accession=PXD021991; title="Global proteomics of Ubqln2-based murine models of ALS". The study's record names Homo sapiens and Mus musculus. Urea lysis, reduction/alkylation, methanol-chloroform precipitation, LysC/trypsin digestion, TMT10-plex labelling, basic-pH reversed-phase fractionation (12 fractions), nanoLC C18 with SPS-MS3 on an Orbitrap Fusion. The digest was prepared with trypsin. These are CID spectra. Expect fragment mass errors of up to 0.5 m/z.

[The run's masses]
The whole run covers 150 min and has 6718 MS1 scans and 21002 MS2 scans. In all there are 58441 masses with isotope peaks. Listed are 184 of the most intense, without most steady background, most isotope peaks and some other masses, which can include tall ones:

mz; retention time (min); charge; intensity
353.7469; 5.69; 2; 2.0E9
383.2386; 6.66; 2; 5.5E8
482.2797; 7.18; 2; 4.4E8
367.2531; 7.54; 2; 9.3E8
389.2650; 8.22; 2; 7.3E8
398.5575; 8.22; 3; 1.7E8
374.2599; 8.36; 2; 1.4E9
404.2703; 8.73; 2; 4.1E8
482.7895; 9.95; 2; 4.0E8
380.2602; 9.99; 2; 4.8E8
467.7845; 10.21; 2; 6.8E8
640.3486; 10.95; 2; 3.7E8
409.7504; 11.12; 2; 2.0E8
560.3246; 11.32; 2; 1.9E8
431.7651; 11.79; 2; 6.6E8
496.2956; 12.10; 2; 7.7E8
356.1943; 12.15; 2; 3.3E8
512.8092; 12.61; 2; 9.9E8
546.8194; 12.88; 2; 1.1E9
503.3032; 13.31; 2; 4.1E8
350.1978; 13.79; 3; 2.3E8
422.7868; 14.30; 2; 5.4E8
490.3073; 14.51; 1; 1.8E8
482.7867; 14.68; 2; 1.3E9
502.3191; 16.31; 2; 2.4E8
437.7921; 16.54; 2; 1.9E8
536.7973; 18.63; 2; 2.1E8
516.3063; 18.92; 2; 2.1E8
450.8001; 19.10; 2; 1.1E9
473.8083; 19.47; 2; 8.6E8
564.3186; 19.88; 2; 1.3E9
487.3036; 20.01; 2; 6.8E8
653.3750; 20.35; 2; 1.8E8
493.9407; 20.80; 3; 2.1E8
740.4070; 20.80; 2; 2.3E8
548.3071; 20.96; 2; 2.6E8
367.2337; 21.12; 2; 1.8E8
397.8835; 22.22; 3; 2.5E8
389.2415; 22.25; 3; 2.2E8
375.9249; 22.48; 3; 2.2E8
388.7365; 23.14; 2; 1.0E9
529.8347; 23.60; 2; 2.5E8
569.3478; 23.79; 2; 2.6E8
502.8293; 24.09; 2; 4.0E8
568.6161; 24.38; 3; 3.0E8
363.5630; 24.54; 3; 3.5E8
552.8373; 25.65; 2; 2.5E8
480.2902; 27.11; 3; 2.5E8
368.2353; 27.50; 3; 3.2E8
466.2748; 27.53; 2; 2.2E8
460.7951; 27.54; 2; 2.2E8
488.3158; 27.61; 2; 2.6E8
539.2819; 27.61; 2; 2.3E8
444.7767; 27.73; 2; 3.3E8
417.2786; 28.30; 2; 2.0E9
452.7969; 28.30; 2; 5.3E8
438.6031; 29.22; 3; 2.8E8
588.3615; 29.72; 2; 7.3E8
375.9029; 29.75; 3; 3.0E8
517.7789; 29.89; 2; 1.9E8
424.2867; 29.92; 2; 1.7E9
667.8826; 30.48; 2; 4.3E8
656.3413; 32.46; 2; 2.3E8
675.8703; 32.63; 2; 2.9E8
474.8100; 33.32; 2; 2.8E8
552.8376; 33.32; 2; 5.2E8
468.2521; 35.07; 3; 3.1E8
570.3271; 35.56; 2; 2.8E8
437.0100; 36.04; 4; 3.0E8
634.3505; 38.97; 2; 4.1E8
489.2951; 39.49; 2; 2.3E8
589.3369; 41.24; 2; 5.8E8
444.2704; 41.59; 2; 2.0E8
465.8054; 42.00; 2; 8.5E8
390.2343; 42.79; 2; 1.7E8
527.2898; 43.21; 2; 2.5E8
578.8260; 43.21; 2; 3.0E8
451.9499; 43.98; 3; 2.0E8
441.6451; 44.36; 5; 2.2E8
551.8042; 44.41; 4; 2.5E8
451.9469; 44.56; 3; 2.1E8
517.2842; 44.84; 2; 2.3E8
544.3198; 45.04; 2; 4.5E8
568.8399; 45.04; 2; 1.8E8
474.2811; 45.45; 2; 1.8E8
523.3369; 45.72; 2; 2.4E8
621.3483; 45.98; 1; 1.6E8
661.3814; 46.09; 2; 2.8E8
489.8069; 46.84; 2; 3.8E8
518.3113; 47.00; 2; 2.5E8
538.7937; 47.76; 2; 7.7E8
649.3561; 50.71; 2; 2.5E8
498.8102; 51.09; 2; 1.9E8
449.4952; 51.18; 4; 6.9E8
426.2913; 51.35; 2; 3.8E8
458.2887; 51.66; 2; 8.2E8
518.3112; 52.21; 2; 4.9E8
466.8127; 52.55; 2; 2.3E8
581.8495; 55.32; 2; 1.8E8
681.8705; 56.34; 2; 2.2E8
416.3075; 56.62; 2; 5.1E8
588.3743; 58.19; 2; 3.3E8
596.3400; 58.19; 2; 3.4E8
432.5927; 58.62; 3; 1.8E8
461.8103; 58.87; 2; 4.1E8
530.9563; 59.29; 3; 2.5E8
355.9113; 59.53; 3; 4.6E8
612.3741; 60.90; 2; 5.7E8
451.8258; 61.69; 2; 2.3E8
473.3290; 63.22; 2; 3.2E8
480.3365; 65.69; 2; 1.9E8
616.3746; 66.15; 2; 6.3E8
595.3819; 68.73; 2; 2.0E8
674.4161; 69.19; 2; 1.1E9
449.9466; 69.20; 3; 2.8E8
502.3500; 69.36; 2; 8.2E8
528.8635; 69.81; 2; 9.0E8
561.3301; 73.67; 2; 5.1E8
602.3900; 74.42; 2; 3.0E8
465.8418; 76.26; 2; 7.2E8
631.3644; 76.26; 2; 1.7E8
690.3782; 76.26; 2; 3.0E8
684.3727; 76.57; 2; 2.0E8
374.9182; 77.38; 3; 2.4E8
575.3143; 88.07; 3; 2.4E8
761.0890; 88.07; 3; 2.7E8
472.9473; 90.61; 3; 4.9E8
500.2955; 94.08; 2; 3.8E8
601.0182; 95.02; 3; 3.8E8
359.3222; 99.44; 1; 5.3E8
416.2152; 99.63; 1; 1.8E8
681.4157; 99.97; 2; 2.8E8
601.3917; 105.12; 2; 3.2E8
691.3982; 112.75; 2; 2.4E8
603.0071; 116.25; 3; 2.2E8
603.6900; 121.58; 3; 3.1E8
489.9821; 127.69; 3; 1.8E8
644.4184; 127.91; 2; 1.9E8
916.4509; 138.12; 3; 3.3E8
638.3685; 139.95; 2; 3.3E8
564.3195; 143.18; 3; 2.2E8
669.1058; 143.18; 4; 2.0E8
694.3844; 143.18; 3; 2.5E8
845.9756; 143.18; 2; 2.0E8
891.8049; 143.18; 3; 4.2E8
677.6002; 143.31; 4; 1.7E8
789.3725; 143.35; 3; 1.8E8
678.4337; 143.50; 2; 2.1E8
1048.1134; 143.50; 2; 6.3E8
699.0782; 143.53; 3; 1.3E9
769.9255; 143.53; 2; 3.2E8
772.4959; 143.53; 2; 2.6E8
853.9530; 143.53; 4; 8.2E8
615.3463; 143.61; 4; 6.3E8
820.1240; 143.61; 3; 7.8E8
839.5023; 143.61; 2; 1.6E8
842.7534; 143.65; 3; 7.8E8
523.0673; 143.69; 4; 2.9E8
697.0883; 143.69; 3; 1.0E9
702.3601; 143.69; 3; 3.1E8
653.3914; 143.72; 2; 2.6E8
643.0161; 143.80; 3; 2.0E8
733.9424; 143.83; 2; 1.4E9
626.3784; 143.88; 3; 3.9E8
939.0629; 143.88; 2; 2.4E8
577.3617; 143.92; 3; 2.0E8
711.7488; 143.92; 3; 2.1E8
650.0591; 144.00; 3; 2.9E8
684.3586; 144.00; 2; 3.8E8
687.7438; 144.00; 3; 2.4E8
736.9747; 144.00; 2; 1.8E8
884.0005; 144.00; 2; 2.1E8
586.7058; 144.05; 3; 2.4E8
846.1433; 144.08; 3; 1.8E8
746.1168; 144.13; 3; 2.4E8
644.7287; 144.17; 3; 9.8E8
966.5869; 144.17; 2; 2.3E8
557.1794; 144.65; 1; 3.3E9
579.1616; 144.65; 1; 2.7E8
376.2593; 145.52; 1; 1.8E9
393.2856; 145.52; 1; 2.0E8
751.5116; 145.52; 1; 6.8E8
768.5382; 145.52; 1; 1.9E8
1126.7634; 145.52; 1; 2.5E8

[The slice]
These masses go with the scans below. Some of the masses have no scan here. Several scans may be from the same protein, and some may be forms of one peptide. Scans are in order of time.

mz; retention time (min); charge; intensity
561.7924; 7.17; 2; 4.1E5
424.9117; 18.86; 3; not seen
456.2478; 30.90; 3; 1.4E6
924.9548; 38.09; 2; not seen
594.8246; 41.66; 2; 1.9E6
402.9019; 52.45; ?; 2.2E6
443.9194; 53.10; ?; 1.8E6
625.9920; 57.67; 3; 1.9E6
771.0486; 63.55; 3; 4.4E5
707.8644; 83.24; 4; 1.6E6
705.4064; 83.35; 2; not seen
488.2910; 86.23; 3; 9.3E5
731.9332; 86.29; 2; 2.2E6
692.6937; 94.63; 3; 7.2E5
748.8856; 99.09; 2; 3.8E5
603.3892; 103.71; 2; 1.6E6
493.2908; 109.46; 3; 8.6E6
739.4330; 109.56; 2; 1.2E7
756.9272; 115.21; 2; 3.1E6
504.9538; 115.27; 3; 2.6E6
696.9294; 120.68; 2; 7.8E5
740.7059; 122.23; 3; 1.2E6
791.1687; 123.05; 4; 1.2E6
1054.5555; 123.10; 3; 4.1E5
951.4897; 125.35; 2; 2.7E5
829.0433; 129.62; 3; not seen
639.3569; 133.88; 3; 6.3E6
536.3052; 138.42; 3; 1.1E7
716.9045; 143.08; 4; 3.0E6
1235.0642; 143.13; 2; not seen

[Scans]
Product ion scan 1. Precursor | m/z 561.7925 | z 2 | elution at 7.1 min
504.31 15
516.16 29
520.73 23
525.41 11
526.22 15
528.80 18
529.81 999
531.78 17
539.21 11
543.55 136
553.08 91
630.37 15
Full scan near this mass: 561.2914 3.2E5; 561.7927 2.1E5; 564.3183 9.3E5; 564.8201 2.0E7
Leading candidate: unknown

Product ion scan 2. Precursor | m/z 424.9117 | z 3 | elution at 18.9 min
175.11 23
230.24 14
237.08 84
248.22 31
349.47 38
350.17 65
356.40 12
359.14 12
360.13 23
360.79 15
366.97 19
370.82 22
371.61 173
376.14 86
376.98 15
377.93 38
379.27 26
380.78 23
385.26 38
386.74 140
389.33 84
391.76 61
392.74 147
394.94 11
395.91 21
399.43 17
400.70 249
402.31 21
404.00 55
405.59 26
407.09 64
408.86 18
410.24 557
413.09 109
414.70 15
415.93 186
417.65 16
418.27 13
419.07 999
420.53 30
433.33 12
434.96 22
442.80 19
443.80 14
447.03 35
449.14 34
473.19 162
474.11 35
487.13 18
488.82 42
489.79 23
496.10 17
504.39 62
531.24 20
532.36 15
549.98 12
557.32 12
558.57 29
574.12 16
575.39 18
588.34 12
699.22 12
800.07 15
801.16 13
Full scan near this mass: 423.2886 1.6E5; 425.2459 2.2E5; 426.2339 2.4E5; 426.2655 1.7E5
Leading candidate: [TMT6plex]-NETEPPK[TMT6plex] [0.40]
From: Ribosome quality control complex subunit NEMF (NEMF, O60524, Homo sapiens), if the peptide is right
Peak labels: 376.14 is y1 +K[TMT6plex] | 350.17 is y4^2 +EPP | 449.14 is b6^2 | 237.08 is y2^2 or b2^2 | 400.70 is y5^2 or b5^2 | 473.19 is y2 or b2 | 419.07 is precursor-18^3 | 376.98 is y1+i

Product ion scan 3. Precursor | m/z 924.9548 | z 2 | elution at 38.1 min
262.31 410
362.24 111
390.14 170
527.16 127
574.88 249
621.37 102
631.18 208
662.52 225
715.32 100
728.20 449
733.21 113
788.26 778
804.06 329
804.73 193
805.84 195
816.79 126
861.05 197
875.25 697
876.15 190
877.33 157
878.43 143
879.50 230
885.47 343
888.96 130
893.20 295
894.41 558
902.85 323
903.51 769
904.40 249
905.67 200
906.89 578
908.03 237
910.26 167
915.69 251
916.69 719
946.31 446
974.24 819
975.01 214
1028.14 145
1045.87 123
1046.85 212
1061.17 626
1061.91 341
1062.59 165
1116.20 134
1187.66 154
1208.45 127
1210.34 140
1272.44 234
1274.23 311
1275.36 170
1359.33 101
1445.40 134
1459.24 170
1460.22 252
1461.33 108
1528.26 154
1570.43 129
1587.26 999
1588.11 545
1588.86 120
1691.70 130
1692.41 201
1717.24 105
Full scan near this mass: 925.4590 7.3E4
Leading candidate: [TMT6plex]-C[Carbamidomethyl]GQSAAVASPGGSIDSR [0.99]
From: Filamin-A (Flna, Q8BTM8)
Peak labels: 788.26 is y8 | 875.25 is y9 +S | 946.31 is y10 +A | 1116.20 is y12 +AV | 1187.66 is y13 +A | 1274.23 is y14 +S | 390.14 is b1 +[TMT6plex]-C[Carbamidomethyl] | 574.88 is b3 +GQ | 733.21 is b5 +SA | 804.06 is b6 +A | 903.51 is b7 +V | 974.24 is b8 +A | 1061.17 is b9 +S | 1272.44 is b12 +PGG | 1359.33 is b13 +S | 715.32 is b5-18 | 885.47 is b7-18 | 1570.43 is b15-17 | 362.24 is a1 | 915.69 is precursor-18^2 | 916.69 is precursor-17^2 | 876.15 is y9+i | 904.40 is b7+i | 1275.36 is y14+i

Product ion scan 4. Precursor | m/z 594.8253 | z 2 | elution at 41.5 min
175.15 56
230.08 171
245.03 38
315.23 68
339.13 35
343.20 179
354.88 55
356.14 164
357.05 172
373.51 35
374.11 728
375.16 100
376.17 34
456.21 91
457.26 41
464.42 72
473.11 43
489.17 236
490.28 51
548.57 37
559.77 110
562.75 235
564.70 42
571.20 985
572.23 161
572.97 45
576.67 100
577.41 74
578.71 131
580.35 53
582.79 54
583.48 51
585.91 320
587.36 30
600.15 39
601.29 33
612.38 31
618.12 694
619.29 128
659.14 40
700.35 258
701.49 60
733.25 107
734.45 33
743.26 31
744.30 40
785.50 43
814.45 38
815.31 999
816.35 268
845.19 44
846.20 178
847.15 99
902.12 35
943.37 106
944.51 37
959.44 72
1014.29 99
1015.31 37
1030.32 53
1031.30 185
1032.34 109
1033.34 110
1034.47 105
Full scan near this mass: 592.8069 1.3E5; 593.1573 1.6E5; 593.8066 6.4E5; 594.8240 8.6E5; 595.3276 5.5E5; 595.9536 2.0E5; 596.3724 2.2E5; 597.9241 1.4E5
Leading candidate: [TMT6plex]-LLDADGEAR [0.90]
From: Treslin (Ticrr, Q8BQ33)
Peak labels: 175.15 is y1 +R | 618.12 is y6 | 733.25 is y7 +D | 846.20 is y8 +L | 343.20 is b1 +[TMT6plex]-L | 456.21 is b2 +L | 571.20 is b3 +D | 814.45 is b6 +ADG | 943.37 is b7 +E | 1014.29 is b8 +A | 357.05 is y3-18 | 600.15 is y6-18 | 315.23 is a1 | 585.91 is precursor-18^2 | 572.23 is b3+i | 619.29 is y6+i | 734.45 is y7+i | 847.15 is y8+i | 944.51 is b7+i | 1015.31 is b8+i

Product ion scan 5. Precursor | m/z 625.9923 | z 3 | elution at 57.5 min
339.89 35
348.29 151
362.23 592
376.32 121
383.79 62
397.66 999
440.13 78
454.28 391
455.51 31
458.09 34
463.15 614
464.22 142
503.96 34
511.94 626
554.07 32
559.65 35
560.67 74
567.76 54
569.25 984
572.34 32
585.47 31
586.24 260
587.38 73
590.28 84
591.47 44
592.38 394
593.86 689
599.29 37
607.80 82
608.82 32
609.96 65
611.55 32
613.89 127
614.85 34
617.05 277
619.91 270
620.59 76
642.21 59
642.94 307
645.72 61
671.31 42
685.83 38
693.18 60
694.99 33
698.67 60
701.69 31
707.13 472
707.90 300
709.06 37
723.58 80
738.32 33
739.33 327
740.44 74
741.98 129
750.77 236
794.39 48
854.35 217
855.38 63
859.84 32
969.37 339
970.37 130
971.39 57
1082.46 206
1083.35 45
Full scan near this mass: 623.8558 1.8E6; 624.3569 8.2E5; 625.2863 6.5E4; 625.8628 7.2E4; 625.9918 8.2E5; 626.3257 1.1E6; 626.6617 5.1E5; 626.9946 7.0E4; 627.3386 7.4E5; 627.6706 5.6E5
Leading candidate: [TMT6plex]-NGGQHAIDDFESK[TMT6plex] [0.99]
From: WAS/WASL-interacting protein family member 3 (Wipf3, P0C7L0)
Peak labels: 376.32 is y1 +K[TMT6plex] | 463.15 is y2 +S | 592.38 is y3 +E | 739.33 is y4 +F | 854.35 is y5 +D | 969.37 is y6 +D | 1082.46 is y7 +I | 645.72 is y9^2 +HA | 738.32 is y11^2 +GQ | 458.09 is b3 +[TMT6plex]-NGG | 586.24 is b4 +Q | 362.23 is b5^2 +H | 794.39 is b6 +A | 397.66 is b6^2 | 454.28 is b7^2 +I | 511.94 is b8^2 +D | 569.25 is b9^2 +D | 642.94 is b10^2 +F | 707.13 is b11^2 +E | 750.77 is b12^2 +S | 440.13 is b3-18 | 741.98 is b12-18^2 | 619.91 is precursor-18^3 | 464.22 is y2+i | 587.38 is b4+i | 740.44 is y4+i | 855.38 is y5+i | 970.37 is y6+i | 1083.35 is y7+i

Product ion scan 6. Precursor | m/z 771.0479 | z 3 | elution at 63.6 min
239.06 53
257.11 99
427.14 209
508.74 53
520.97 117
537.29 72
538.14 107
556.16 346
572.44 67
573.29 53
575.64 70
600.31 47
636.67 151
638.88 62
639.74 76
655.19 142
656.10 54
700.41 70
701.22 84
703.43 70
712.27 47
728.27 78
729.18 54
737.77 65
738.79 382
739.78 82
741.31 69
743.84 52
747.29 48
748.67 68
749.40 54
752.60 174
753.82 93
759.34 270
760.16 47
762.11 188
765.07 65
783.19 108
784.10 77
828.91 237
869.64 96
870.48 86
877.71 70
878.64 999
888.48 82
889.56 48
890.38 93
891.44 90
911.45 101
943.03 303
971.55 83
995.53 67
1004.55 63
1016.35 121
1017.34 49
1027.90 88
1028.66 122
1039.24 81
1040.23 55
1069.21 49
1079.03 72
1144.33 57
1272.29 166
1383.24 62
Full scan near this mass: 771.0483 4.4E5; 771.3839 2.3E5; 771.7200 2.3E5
Leading candidate: [TMT6plex]-LEQQC[Carbamidomethyl]QQQQQQVEGLTH [0.99]
From: Nuclear mitotic apparatus protein 1 (Numa1, E9Q7G0)
Peak labels: 257.11 is y2 +TH | 427.14 is y4 +GL | 556.16 is y5 +E | 655.19 is y6 +V | 783.19 is y7 +Q | 1039.24 is y9 +QQ | 712.27 is y12^2 +QQQ | 600.31 is b3 +[TMT6plex]-LEQ | 728.27 is b4 +Q | 888.48 is b5 +C[Carbamidomethyl] | 1016.35 is b6 +Q | 1144.33 is b7 +Q | 1272.29 is b8 +Q | 636.67 is b8^2 | 701.22 is b9^2 +Q | 828.91 is b11^2 +QQ | 878.64 is b12^2 +V | 943.03 is b13^2 +E | 971.55 is b14^2 +G | 1027.90 is b15^2 +L | 239.06 is y2-18 | 538.14 is y5-18 | 869.64 is b12-18^2 | 911.45 is y8 or y15-18^2 | 656.10 is y6+i | 889.56 is b5+i | 1017.34 is b6+i | 1040.23 is y9+i

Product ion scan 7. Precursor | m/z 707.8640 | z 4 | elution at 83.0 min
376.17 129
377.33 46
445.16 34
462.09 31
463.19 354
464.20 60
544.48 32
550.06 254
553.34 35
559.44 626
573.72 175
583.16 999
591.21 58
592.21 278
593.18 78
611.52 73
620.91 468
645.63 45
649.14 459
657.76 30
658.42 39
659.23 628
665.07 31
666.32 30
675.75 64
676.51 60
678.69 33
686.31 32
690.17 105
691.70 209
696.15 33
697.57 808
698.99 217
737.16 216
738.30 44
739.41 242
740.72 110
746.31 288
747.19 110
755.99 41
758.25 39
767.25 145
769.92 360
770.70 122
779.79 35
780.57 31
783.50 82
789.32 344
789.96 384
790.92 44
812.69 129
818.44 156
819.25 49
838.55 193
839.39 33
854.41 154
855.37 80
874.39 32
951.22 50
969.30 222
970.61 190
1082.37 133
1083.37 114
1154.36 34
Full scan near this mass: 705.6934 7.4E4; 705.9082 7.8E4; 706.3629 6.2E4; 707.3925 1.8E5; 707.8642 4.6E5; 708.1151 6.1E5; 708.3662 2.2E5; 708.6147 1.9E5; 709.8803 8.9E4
Compared with scan 5, the neutral mass is about 952.47 Da heavier. Recurring here: scan 5's y1, y2, y3, y4, y5, y6 and y7. Shifted by that mass, divided by the ion's charge: scan 5's b5^2 to 838.55 (b14^2 here).
Leading candidate: [TMT6plex]-SQQPGGQLRN[Deamidated]GGQHAIDDFESK[TMT6plex] [0.95]
From: WAS/WASL-interacting protein family member 3 (Wipf3, P0C7L0)
Peak labels: 376.17 is y1 +K[TMT6plex] | 463.19 is y2 +S | 592.21 is y3 +E | 739.41 is y4 +F | 854.41 is y5 +D | 969.30 is y6 +D | 1082.37 is y7 +I | 550.06 is y13^3 | 591.21 is b9^2 | 649.14 is b10^2 +N[Deamidated] | 769.92 is b13^2 +GGQ | 838.55 is b14^2 +H | 559.44 is b14^3 | 583.16 is b15^3 +A | 620.91 is b16^3 +I | 659.23 is b17^3 +D | 697.57 is b18^3 +D | 818.44 is b21^3 +FES | 767.25 is b6-17 or y12^2 | 377.33 is y1+i | 464.20 is y2+i | 593.18 is y3+i | 855.37 is y5+i | 1083.37 is y7+i

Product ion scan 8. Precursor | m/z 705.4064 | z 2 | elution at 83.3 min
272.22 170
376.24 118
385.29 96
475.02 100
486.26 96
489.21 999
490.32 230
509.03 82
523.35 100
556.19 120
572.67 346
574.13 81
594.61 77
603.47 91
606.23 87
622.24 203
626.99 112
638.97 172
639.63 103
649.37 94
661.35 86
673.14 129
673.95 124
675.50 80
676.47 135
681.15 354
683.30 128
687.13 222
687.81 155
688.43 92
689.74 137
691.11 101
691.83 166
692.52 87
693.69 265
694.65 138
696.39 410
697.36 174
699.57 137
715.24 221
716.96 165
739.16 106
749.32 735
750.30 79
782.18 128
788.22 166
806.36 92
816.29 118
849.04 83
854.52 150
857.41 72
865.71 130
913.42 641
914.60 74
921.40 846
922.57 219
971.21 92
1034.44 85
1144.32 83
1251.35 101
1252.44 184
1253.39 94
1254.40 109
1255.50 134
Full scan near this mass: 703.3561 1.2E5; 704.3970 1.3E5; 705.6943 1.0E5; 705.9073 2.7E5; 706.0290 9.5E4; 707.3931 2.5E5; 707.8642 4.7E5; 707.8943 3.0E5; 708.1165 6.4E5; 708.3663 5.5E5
Leading candidate: [TMT6plex]-GSTFSPDLK[TMT6plex] [0.95]
From: Zinc finger protein 638 (Znf638, Q61464)
Peak labels: 376.24 is y1 +K[TMT6plex] | 489.21 is y2 +L | 475.02 is b3 +[TMT6plex]-GST | 622.24 is b4 +F | 806.36 is b6 +SP | 921.40 is b7 +D | 1034.44 is b8 +L | 683.30 is y4-18 | 788.22 is b6-18 or y5 | 696.39 is precursor-18^2 | 490.32 is y2+i | 922.57 is b7+i

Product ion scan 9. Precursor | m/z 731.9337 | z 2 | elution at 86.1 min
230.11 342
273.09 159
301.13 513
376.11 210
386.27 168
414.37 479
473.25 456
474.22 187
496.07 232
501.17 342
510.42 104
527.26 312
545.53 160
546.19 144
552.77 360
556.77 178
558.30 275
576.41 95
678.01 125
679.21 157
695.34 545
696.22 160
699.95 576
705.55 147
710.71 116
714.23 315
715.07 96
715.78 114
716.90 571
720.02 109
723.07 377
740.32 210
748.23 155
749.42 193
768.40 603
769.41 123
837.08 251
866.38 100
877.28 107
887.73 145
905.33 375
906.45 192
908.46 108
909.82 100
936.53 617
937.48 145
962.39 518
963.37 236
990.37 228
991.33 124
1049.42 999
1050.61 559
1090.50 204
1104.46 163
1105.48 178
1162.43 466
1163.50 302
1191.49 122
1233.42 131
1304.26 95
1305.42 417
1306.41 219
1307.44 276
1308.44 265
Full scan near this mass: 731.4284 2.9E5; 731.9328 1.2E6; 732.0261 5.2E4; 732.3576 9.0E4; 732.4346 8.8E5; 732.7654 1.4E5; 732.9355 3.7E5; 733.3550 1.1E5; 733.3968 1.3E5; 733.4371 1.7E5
Leading candidate: [TMT6plex]-AISGPLPAPASPR [0.99]
From: WAS/WASL-interacting protein family member 3 (Wipf3, P0C7L0)
Peak labels: 527.26 is y5 | 695.34 is y7 +PA | 905.33 is y9 +PL | 962.39 is y10 +G | 1049.42 is y11 +S | 1162.43 is y12 +I | 301.13 is b1 +[TMT6plex]-A | 414.37 is b2 +I | 501.17 is b3 +S | 558.30 is b4 +G | 768.40 is b6 +PL | 936.53 is b8 +PA | 1104.46 is b10 +PA | 1191.49 is b11 +S | 273.09 is a1 | 386.27 is a2 | 473.25 is a3 | 723.07 is precursor-18^2 | 696.22 is y7+i | 769.41 is b6+i | 906.45 is y9+i | 937.48 is b8+i | 963.37 is y10+i | 1050.61 is y11+i | 1163.50 is y12+i

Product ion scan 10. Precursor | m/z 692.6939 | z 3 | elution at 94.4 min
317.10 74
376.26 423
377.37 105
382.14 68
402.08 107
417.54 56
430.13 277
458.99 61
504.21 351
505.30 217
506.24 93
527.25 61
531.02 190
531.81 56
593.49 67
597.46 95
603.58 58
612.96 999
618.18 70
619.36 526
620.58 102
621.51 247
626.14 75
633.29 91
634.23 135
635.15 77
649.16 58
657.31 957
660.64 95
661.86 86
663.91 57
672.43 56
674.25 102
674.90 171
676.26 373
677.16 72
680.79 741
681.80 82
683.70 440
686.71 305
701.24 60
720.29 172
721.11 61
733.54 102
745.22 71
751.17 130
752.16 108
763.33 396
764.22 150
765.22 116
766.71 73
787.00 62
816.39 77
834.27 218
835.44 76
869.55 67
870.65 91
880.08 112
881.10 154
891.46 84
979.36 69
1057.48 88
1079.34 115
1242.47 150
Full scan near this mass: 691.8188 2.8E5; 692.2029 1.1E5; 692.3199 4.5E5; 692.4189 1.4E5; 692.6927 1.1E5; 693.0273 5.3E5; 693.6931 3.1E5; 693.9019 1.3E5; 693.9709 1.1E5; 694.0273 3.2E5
Leading candidate: [TMT6plex]-FAGIDGTSTYASGDQK[TMT6plex] [0.99]
From: Transforming growth factor beta-2 proprotein (Tgfb2, P27090)
Peak labels: 376.26 is y1 +K[TMT6plex] | 504.21 is y2 +Q | 619.36 is y3 +D | 676.26 is y4 +G | 763.33 is y5 +S | 382.14 is y5^2 | 834.27 is y6 +A | 417.54 is y6^2 | 593.49 is y9^2 +STY | 672.43 is y11^2 +GT | 618.18 is b4 | 733.54 is b5 +D | 891.46 is b7 +GT | 1079.34 is b9 +ST | 1242.47 is b10 +Y | 621.51 is b10^2 | 657.31 is b11^2 +A | 745.22 is y5-18 | 816.39 is y6-18 | 979.36 is y7-18 | 430.13 is b2-18 | 612.96 is b10-18^2 | 720.29 is b13-18^2 | 686.71 is precursor-18^3 | 377.37 is y1+i | 677.16 is y4+i | 764.22 is y5+i | 835.44 is y6+i

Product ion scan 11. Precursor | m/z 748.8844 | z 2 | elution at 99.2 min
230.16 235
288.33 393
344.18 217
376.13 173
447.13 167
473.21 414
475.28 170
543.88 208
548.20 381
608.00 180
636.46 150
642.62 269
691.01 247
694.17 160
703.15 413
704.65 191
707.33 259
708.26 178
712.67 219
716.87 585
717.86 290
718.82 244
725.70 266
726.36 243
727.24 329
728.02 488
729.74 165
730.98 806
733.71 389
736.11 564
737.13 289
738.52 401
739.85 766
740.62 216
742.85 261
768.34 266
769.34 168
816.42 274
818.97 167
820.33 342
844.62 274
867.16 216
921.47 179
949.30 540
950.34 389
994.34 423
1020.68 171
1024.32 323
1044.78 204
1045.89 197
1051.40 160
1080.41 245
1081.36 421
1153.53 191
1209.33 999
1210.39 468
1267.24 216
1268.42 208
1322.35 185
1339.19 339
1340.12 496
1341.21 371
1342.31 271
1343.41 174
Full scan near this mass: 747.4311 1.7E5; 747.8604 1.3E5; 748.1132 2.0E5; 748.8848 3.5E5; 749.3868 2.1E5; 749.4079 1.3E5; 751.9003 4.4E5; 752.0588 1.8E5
Leading candidate: [TMT6plex]-NEAYLEMELR [0.99]
From: Zinc finger protein 638 (Znf638, Q61464)
Peak labels: 288.33 is y2 +LR | 548.20 is y4 +ME | 1024.32 is y8 | 1153.53 is y9 +E | 344.18 is b1 +[TMT6plex]-N | 473.21 is b2 +E | 707.33 is b4 +AY | 820.33 is b5 +L | 949.30 is b6 +E | 1080.41 is b7 +M | 1209.33 is b8 +E | 739.85 is precursor-18^2 | 950.34 is b6+i | 1210.39 is b8+i

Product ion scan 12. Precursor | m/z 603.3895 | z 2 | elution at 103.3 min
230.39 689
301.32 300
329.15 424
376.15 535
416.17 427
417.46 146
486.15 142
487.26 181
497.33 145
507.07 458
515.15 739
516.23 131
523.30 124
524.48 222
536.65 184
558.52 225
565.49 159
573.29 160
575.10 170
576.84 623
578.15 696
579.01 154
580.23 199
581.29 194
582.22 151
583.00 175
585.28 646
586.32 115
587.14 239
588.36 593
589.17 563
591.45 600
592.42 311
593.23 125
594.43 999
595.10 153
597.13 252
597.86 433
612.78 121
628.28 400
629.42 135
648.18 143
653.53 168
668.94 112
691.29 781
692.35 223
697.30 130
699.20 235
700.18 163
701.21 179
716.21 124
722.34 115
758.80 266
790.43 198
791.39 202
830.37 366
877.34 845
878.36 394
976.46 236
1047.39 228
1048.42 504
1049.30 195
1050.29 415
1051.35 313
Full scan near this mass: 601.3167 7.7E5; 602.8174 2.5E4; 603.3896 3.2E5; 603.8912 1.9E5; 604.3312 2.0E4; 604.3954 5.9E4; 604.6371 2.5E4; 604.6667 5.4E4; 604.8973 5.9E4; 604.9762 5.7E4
Leading candidate: [TMT6plex]-VSVIAMK[TMT6plex] [0.99]
From: Tenascin (Tnc, Q80YX1)
Peak labels: 376.15 is y1 +K[TMT6plex] | 507.07 is y2 +M | 578.15 is y3 +A | 691.29 is y4 +I | 790.43 is y5 +V | 877.34 is y6 +S | 329.15 is b1 +[TMT6plex]-V | 416.17 is b2 +S | 515.15 is b3 +V | 628.28 is b4 +I | 699.20 is b5 +A | 830.37 is b6 +M | 487.26 is a3 | 594.43 is precursor-18^2 | 516.23 is b3+i | 579.01 is y3+i | 629.42 is b4+i | 692.35 is y4+i | 878.36 is y6+i

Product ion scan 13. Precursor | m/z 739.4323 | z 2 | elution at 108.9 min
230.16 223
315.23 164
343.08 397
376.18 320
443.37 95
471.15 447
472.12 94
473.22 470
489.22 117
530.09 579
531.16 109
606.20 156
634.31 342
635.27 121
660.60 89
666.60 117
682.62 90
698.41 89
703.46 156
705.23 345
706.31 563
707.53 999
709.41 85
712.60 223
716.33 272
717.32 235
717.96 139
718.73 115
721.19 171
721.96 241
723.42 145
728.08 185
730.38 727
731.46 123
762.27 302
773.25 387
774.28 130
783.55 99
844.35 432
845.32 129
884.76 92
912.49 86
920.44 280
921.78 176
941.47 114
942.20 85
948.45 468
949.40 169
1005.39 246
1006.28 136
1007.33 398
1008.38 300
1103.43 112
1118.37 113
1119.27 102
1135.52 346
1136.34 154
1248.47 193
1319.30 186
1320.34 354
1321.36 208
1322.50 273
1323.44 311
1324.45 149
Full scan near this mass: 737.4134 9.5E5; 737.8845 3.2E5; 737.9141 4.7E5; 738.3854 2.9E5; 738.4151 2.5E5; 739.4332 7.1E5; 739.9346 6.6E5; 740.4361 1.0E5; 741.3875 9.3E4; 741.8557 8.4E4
Leading candidate: [TMT6plex]-LQYAGWGPK[TMT6plex] [0.99]
From: A-type potassium channel modulatory protein DPP6 (Dpp6, Q9Z218)
Peak labels: 376.18 is y1 +K[TMT6plex] | 473.22 is y2 +P | 530.09 is y3 +G | 716.33 is y4 +W | 773.25 is y5 +G | 844.35 is y6 +A | 1007.33 is y7 +Y | 1135.52 is y8 +Q | 343.08 is b1 +[TMT6plex]-L | 471.15 is b2 +Q | 634.31 is b3 +Y | 705.23 is b4 +A | 762.27 is b5 +G | 948.45 is b6 +W | 1005.39 is b7 +G | 315.23 is a1 | 606.20 is a3 | 730.38 is precursor-18^2 | 472.12 is b2+i | 531.16 is y3+i | 635.27 is b3+i | 774.28 is y5+i | 845.32 is y6+i | 949.40 is b6+i | 1006.28 is b7+i | 1008.38 is y7+i | 1136.34 is y8+i

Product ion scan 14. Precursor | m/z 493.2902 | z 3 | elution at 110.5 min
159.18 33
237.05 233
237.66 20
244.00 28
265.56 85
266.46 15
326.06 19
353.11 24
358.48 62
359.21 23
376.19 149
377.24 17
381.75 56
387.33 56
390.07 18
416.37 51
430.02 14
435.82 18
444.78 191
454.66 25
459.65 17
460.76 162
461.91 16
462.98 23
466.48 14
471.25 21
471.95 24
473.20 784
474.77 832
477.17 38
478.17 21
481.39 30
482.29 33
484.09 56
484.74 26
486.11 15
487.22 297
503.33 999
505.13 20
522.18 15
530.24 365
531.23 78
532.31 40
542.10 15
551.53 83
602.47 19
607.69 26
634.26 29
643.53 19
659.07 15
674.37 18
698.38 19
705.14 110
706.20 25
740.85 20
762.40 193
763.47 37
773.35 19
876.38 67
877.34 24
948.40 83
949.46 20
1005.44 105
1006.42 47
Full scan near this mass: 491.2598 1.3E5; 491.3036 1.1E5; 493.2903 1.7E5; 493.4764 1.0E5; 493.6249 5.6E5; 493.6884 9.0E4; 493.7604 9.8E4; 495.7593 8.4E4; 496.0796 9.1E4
Same neutral mass as scan 13, at another charge, but 2 min later. Shared peaks include scan 13's b3, b5, b6, b7, y1, y2, y3 and y5.
Leading candidate: [TMT6plex]-LQYAGWGPK[TMT6plex] [0.99]
From: A-type potassium channel modulatory protein DPP6 (Dpp6, Q9Z218)
Peak labels: 376.19 is y1 +K[TMT6plex] | 473.20 is y2 +P | 237.05 is y2^2 | 530.24 is y3 +G | 265.56 is y3^2 | 773.35 is y5 +GW | 387.33 is y5^2 | 471.25 is b2 +[TMT6plex]-LQ | 634.26 is b3 +Y | 353.11 is b4^2 +A | 762.40 is b5 +G | 381.75 is b5^2 | 948.40 is b6 +W | 474.77 is b6^2 | 1005.44 is b7 +G | 503.33 is b7^2 | 551.53 is b8^2 +P | 487.22 is precursor-18^3 | 377.24 is y1+i | 531.23 is y3+i | 763.47 is b5+i | 949.46 is b6+i | 1006.42 is b7+i

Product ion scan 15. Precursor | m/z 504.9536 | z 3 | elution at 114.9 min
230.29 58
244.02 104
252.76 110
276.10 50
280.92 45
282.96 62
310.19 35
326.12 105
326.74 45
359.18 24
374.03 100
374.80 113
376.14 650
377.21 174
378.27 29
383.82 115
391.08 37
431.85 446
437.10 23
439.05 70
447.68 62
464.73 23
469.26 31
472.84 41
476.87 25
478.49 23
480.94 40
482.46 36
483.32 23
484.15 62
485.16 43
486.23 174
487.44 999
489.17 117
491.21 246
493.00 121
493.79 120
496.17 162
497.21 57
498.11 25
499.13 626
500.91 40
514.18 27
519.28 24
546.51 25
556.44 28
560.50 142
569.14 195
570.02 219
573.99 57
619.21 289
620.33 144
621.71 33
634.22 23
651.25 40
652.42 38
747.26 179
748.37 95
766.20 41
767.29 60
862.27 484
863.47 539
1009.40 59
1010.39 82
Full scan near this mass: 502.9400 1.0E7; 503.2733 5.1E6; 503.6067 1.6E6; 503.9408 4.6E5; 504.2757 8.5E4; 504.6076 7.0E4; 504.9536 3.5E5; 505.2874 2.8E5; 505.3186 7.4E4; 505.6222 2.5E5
Leading candidate: [TMT6plex]-EFIQDFQK[TMT6plex] [0.98]
From: GTPase-activating protein and VPS9 domain-containing protein 1 (Gapvd1, Q6PAR5)
Peak labels: 376.14 is y1 +K[TMT6plex] | 252.76 is y2^2 +Q | 651.25 is y3 +F | 326.12 is y3^2 | 766.20 is y4 +D | 383.82 is y4^2 | 447.68 is y5^2 +Q | 619.21 is b3 +[TMT6plex]-EFI | 747.26 is b4 +Q | 374.03 is b4^2 | 862.27 is b5 +D | 431.85 is b5^2 | 1009.40 is b6 +F | 486.23 is y2-18 | 634.22 is y3-17 | 499.13 is precursor-18^3 | 377.21 is y1+i | 620.33 is b3+i | 748.37 is b4+i

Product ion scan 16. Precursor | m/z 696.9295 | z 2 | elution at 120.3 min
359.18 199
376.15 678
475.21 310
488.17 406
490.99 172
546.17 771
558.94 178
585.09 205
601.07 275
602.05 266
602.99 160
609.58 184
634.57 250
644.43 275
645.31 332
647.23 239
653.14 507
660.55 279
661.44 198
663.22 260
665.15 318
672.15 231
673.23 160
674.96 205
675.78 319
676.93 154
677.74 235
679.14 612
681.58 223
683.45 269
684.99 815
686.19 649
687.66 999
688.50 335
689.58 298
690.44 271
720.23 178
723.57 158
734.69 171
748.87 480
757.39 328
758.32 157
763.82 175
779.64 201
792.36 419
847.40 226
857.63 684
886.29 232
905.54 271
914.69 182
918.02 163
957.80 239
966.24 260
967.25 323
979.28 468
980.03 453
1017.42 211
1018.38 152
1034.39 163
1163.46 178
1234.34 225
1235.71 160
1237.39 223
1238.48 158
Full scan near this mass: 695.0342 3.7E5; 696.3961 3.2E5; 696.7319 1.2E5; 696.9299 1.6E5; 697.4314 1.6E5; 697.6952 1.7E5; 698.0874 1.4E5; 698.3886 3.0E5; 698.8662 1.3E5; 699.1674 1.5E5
Leading candidate: [TMT6plex]-EEIFVAVK[TMT6plex] [0.99]
From: Beta-1,3-glucosyltransferase (B3glct, Q8BHT6)
Peak labels: 376.15 is y1 +K[TMT6plex] | 475.21 is y2 +V | 546.17 is y3 +A | 645.31 is y4 +V | 792.36 is y5 +F | 905.54 is y6 +I | 1034.39 is y7 +E | 359.18 is b1 +[TMT6plex]-E | 488.17 is b2 +E | 601.07 is b3 +I | 847.40 is b5 +FV | 1017.42 is b7 +AV | 687.66 is precursor-18^2 | 1018.38 is b7+i

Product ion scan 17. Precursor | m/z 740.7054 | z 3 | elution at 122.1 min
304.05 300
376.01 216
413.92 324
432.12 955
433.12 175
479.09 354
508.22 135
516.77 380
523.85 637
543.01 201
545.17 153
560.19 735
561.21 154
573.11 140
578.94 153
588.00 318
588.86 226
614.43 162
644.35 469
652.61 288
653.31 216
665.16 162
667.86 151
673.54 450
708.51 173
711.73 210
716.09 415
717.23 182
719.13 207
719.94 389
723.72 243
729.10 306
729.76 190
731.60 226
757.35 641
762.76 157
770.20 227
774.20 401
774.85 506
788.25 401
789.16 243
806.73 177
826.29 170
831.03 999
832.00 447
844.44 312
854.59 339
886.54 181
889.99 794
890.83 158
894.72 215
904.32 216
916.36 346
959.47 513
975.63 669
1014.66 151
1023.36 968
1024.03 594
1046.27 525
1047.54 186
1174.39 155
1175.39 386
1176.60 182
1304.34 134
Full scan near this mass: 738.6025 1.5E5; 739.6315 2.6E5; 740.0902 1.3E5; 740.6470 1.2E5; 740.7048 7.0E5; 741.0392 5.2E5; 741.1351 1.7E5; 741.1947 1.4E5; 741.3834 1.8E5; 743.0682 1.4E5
Leading candidate: [TMT6plex]-DVTVLSMAEEQDLQQER [0.99]
From: Zinc finger protein 638 (Znf638, Q61464)
Peak labels: 304.05 is y2 +ER | 432.12 is y3 +Q | 560.19 is y4 +Q | 673.54 is y5 +L | 788.25 is y6 +D | 916.36 is y7 +Q | 1174.39 is y9 +EE | 545.17 is b3 +[TMT6plex]-DVT | 644.35 is b4 +V | 757.35 is b5 +L | 844.44 is b6 +S | 975.63 is b7 +M | 523.85 is b8^2 +A | 1175.39 is b9 +E | 652.61 is b10^2 +E | 774.85 is b12^2 +QD | 831.03 is b13^2 +L | 894.72 is b14^2 +Q | 959.47 is b15^2 +Q | 1023.36 is b16^2 +E | 770.20 is y6-18 | 614.43 is y10-18^2 | 826.29 is b6-18 | 1014.66 is b16-18^2 | 588.00 is y9^2 or b9^2 | 433.12 is y3+i | 561.21 is y4+i | 789.16 is y6+i

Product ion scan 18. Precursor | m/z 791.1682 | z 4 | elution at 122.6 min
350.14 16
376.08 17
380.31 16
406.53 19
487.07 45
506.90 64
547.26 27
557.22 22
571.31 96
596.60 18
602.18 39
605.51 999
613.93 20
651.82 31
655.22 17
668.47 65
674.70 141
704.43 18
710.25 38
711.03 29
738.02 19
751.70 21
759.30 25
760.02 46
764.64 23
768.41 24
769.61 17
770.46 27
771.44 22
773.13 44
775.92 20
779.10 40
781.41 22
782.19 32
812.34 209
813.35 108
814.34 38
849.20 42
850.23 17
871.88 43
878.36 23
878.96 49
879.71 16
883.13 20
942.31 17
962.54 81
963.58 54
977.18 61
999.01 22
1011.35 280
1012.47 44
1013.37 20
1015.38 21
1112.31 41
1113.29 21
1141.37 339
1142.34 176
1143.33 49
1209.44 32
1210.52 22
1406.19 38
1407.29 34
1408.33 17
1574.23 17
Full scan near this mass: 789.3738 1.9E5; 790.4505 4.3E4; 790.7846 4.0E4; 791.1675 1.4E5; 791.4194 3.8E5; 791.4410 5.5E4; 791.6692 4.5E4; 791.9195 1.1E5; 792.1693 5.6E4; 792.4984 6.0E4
Leading candidate: [TMT6plex]-EQPPPAYEPPAPAPAPLPPPSAPSVQSSR [0.90]
From: Secretory carrier-associated membrane protein (Scamp3, Q3UXS0)
Peak labels: 1015.38 is y10 | 1112.31 is y11 +P | 1209.44 is y12 +P | 605.51 is y12^2 | 710.25 is y14^2 +PL | 878.36 is y18^2 | 962.54 is y20^2 +PA | 1011.35 is y21^2 +P | 487.07 is b2 +[TMT6plex]-EQ | 849.20 is b6 | 1141.37 is b8 +YE | 571.31 is b8^2 | 871.88 is b15^2 | 850.23 is b6+i | 1113.29 is y11+i | 1142.34 is b8+i | 1210.52 is y12+i

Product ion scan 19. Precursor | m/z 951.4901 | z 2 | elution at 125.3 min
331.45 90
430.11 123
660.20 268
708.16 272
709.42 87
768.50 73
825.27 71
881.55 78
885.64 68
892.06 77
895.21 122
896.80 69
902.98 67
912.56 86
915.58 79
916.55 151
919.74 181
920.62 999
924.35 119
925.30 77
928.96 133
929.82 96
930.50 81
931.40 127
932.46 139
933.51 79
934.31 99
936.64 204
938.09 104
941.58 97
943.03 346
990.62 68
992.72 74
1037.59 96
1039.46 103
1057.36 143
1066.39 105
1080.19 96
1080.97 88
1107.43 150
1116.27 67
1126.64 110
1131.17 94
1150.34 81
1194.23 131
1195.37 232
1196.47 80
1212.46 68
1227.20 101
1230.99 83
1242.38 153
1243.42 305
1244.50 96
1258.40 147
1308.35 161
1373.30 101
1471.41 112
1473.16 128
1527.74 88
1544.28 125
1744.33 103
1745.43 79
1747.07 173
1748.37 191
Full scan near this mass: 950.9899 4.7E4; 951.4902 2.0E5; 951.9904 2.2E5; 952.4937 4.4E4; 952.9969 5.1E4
Leading candidate: no confident match

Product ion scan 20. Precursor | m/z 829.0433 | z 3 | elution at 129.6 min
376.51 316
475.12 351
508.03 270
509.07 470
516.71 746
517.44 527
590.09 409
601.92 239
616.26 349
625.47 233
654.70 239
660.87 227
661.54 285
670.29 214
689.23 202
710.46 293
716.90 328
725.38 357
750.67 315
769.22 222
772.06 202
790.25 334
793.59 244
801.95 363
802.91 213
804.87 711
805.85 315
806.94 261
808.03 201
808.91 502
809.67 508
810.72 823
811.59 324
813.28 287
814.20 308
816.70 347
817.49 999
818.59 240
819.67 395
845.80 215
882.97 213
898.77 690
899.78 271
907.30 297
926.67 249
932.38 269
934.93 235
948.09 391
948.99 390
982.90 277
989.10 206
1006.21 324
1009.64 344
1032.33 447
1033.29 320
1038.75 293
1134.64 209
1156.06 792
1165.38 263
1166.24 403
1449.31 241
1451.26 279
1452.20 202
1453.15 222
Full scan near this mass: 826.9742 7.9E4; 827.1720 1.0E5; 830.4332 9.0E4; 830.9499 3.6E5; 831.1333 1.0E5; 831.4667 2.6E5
Leading candidate: [TMT6plex]-TLNFNEEGDAEEAM[Oxidation]VDNWR [0.90]
From: Carbonic anhydrase 2 (Ca2, P00920)
Peak labels: 475.12 is y3 +NWR | 590.09 is y4 +D | 689.23 is y5 +V | 907.30 is y7 +AM[Oxidation] | 1165.38 is y9 +EE | 769.22 is y13^2 | 1134.64 is b8 | 625.47 is b9^2 +D | 660.87 is b10^2 +A | 725.38 is b11^2 +E | 790.25 is b12^2 +E | 898.77 is b14^2 +AM[Oxidation] | 1006.21 is b16^2 +VD | 1156.06 is b18^2 +NW | 616.26 is b9-18^2

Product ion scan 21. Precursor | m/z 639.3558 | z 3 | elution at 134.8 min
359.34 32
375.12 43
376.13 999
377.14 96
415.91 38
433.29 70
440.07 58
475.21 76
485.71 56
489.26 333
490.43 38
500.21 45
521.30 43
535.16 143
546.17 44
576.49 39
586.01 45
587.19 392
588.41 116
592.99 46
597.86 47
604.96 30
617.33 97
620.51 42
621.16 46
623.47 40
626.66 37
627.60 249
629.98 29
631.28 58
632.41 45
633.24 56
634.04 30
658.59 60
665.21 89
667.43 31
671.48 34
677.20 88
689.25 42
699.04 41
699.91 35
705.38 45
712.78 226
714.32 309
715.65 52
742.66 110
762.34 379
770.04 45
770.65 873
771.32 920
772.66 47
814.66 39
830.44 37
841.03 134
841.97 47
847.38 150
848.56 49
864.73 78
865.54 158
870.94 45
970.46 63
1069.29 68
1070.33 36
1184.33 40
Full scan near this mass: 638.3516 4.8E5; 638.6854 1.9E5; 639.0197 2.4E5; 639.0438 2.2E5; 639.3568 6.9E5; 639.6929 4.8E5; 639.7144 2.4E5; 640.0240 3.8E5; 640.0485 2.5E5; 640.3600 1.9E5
Leading candidate: [TMT6plex]-PLFPGNDVDDQLK[TMT6plex] [0.99]
From: Cyclin-dependent kinase 5 (Cdk5, P49615)
Peak labels: 376.13 is y1 +K[TMT6plex] | 489.26 is y2 +L | 617.33 is y3 +Q | 847.38 is y5 +DD | 665.21 is y10^2 | 587.19 is b3 +[TMT6plex]-PLF | 970.46 is b7 | 485.71 is b7^2 | 535.16 is b8^2 +V | 714.32 is b11^2 +DDQ | 771.32 is b12^2 +L | 377.14 is y1+i | 490.43 is y2+i | 848.56 is y5+i

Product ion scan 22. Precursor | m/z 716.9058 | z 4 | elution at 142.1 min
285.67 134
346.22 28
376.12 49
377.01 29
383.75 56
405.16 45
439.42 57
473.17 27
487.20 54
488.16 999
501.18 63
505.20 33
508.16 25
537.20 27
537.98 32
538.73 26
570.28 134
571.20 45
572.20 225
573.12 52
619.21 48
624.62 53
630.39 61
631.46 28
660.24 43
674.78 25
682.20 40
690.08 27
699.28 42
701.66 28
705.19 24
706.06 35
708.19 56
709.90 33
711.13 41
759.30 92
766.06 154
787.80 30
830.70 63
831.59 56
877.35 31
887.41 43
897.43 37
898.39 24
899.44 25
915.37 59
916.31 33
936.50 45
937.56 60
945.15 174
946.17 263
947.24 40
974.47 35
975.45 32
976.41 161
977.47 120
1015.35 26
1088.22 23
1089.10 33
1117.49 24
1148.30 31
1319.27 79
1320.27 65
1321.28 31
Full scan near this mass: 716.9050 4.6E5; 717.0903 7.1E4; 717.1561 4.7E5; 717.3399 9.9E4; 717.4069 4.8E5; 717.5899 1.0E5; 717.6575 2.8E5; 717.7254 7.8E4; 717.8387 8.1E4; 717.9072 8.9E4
Leading candidate: [TMT6plex]-TAVAPPPLPGANNSGSETPPPLPPK[TMT6plex] [0.90]
From: WAS/WASL-interacting protein family member 3 (Wipf3, P0C7L0)
Peak labels: 376.12 is y1 +K[TMT6plex] | 570.28 is y3 +PP | 285.67 is y3^2 | 877.35 is y6 +PPL | 974.47 is y7 +P | 488.16 is y7^2 | 674.78 is y11^2 | 945.15 is y17^2 | 501.18 is b3 +[TMT6plex]-TAV | 572.20 is b4 +A | 976.41 is b8 | 759.30 is b14^2 | 946.17 is b18^2 | 571.20 is y3+i | 573.12 is b4+i | 977.47 is b8+i

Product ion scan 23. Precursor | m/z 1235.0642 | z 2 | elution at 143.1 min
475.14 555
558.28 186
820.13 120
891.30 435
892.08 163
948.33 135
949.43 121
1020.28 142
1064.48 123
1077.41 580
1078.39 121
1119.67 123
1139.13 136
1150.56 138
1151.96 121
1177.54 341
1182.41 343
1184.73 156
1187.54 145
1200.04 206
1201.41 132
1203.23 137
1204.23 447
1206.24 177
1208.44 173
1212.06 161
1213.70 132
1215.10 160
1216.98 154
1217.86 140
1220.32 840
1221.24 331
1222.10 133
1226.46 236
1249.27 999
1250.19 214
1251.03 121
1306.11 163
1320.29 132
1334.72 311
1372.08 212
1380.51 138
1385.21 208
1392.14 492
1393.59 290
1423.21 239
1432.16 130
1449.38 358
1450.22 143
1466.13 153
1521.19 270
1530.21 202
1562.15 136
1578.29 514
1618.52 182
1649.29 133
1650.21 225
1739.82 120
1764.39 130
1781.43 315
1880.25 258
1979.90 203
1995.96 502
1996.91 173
Leading candidate: [TMT6plex]-TLNFNEEGDAEEAMVDNWR [0.99]
From: Carbonic anhydrase 2 (Ca2, P00920)
Peak labels: 475.14 is y3 +NWR | 820.13 is y6 +MVD | 891.30 is y7 +A | 1020.28 is y8 +E | 1220.32 is y10 +AE | 1392.14 is y12 +GD | 1521.19 is y13 +E | 1650.21 is y14 +E | 1764.39 is y15 +N | 558.28 is b3 +[TMT6plex]-TLN | 948.33 is b6 +FNE | 1077.41 is b7 +E | 1249.27 is b9 +GD | 1320.29 is b10 +A | 1449.38 is b11 +E | 1578.29 is b12 +E | 1649.29 is b13 +A | 1203.23 is y10-17 | 1078.39 is b7+i | 1221.24 is y10+i | 1250.19 is b9+i | 1450.22 is b11+i

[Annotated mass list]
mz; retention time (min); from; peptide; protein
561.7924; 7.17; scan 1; unknown; -
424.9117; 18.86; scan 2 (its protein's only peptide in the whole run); [TMT6plex]-NETEPPK[TMT6plex] (only a guess); NEMF, if the peptide is right (rests on one peptide)
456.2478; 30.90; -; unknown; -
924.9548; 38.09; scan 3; [TMT6plex]-C[Carbamidomethyl]GQSAAVASPGGSIDSR; Flna
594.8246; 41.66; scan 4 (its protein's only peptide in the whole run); [TMT6plex]-LLDADGEAR; Ticrr (rests on one peptide)
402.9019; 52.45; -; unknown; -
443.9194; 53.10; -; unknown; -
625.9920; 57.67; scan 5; [TMT6plex]-NGGQHAIDDFESK[TMT6plex]; Wipf3
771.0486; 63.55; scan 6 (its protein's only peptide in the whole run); [TMT6plex]-LEQQC[Carbamidomethyl]QQQQQQVEGLTH; Numa1 (rests on one peptide)
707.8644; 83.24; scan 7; [TMT6plex]-SQQPGGQLRN[Deamidated]GGQHAIDDFESK[TMT6plex]; Wipf3
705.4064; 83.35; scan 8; [TMT6plex]-GSTFSPDLK[TMT6plex]; Znf638
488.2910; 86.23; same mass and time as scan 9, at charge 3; [TMT6plex]-AISGPLPAPASPR; Wipf3
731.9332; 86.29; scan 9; [TMT6plex]-AISGPLPAPASPR; Wipf3
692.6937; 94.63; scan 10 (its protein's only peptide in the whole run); [TMT6plex]-FAGIDGTSTYASGDQK[TMT6plex]; Tgfb2 (rests on one peptide)
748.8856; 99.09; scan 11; [TMT6plex]-NEAYLEMELR; Znf638
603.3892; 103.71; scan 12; [TMT6plex]-VSVIAMK[TMT6plex]; Tnc
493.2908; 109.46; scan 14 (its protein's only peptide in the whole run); [TMT6plex]-LQYAGWGPK[TMT6plex]; Dpp6 (rests on one peptide)
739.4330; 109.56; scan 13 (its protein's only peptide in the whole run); [TMT6plex]-LQYAGWGPK[TMT6plex]; Dpp6 (rests on one peptide)
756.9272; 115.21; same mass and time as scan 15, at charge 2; [TMT6plex]-EFIQDFQK[TMT6plex]; Gapvd1
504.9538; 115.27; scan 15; [TMT6plex]-EFIQDFQK[TMT6plex]; Gapvd1
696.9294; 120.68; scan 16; [TMT6plex]-EEIFVAVK[TMT6plex]; B3glct
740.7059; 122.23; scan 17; [TMT6plex]-DVTVLSMAEEQDLQQER; Znf638
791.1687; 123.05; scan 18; [TMT6plex]-EQPPPAYEPPAPAPAPLPPPSAPSVQSSR; Scamp3
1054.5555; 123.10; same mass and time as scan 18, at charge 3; [TMT6plex]-EQPPPAYEPPAPAPAPLPPPSAPSVQSSR; Scamp3
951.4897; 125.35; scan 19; unknown; -
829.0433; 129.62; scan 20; [TMT6plex]-TLNFNEEGDAEEAM[Oxidation]VDNWR; Ca2
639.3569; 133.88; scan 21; [TMT6plex]-PLFPGNDVDDQLK[TMT6plex]; Cdk5
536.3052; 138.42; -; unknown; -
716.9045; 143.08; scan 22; [TMT6plex]-TAVAPPPLPGANNSGSETPPPLPPK[TMT6plex]; Wipf3
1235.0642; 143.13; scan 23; [TMT6plex]-TLNFNEEGDAEEAMVDNWR; Ca2

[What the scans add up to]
- Scans 5, 7, 9 and 22: 4 peptides of WAS/WASL-interacting protein family member 3 (Wipf3, P0C7L0). These scans cover residues 151-163, 321-345 and 401-422 of its 485 residues.
- Scans 8, 11 and 17: 3 peptides of Zinc finger protein 638 (Znf638, Q61464). These scans cover residues 713-722, 1095-1103 and 1656-1672 of its 1960 residues.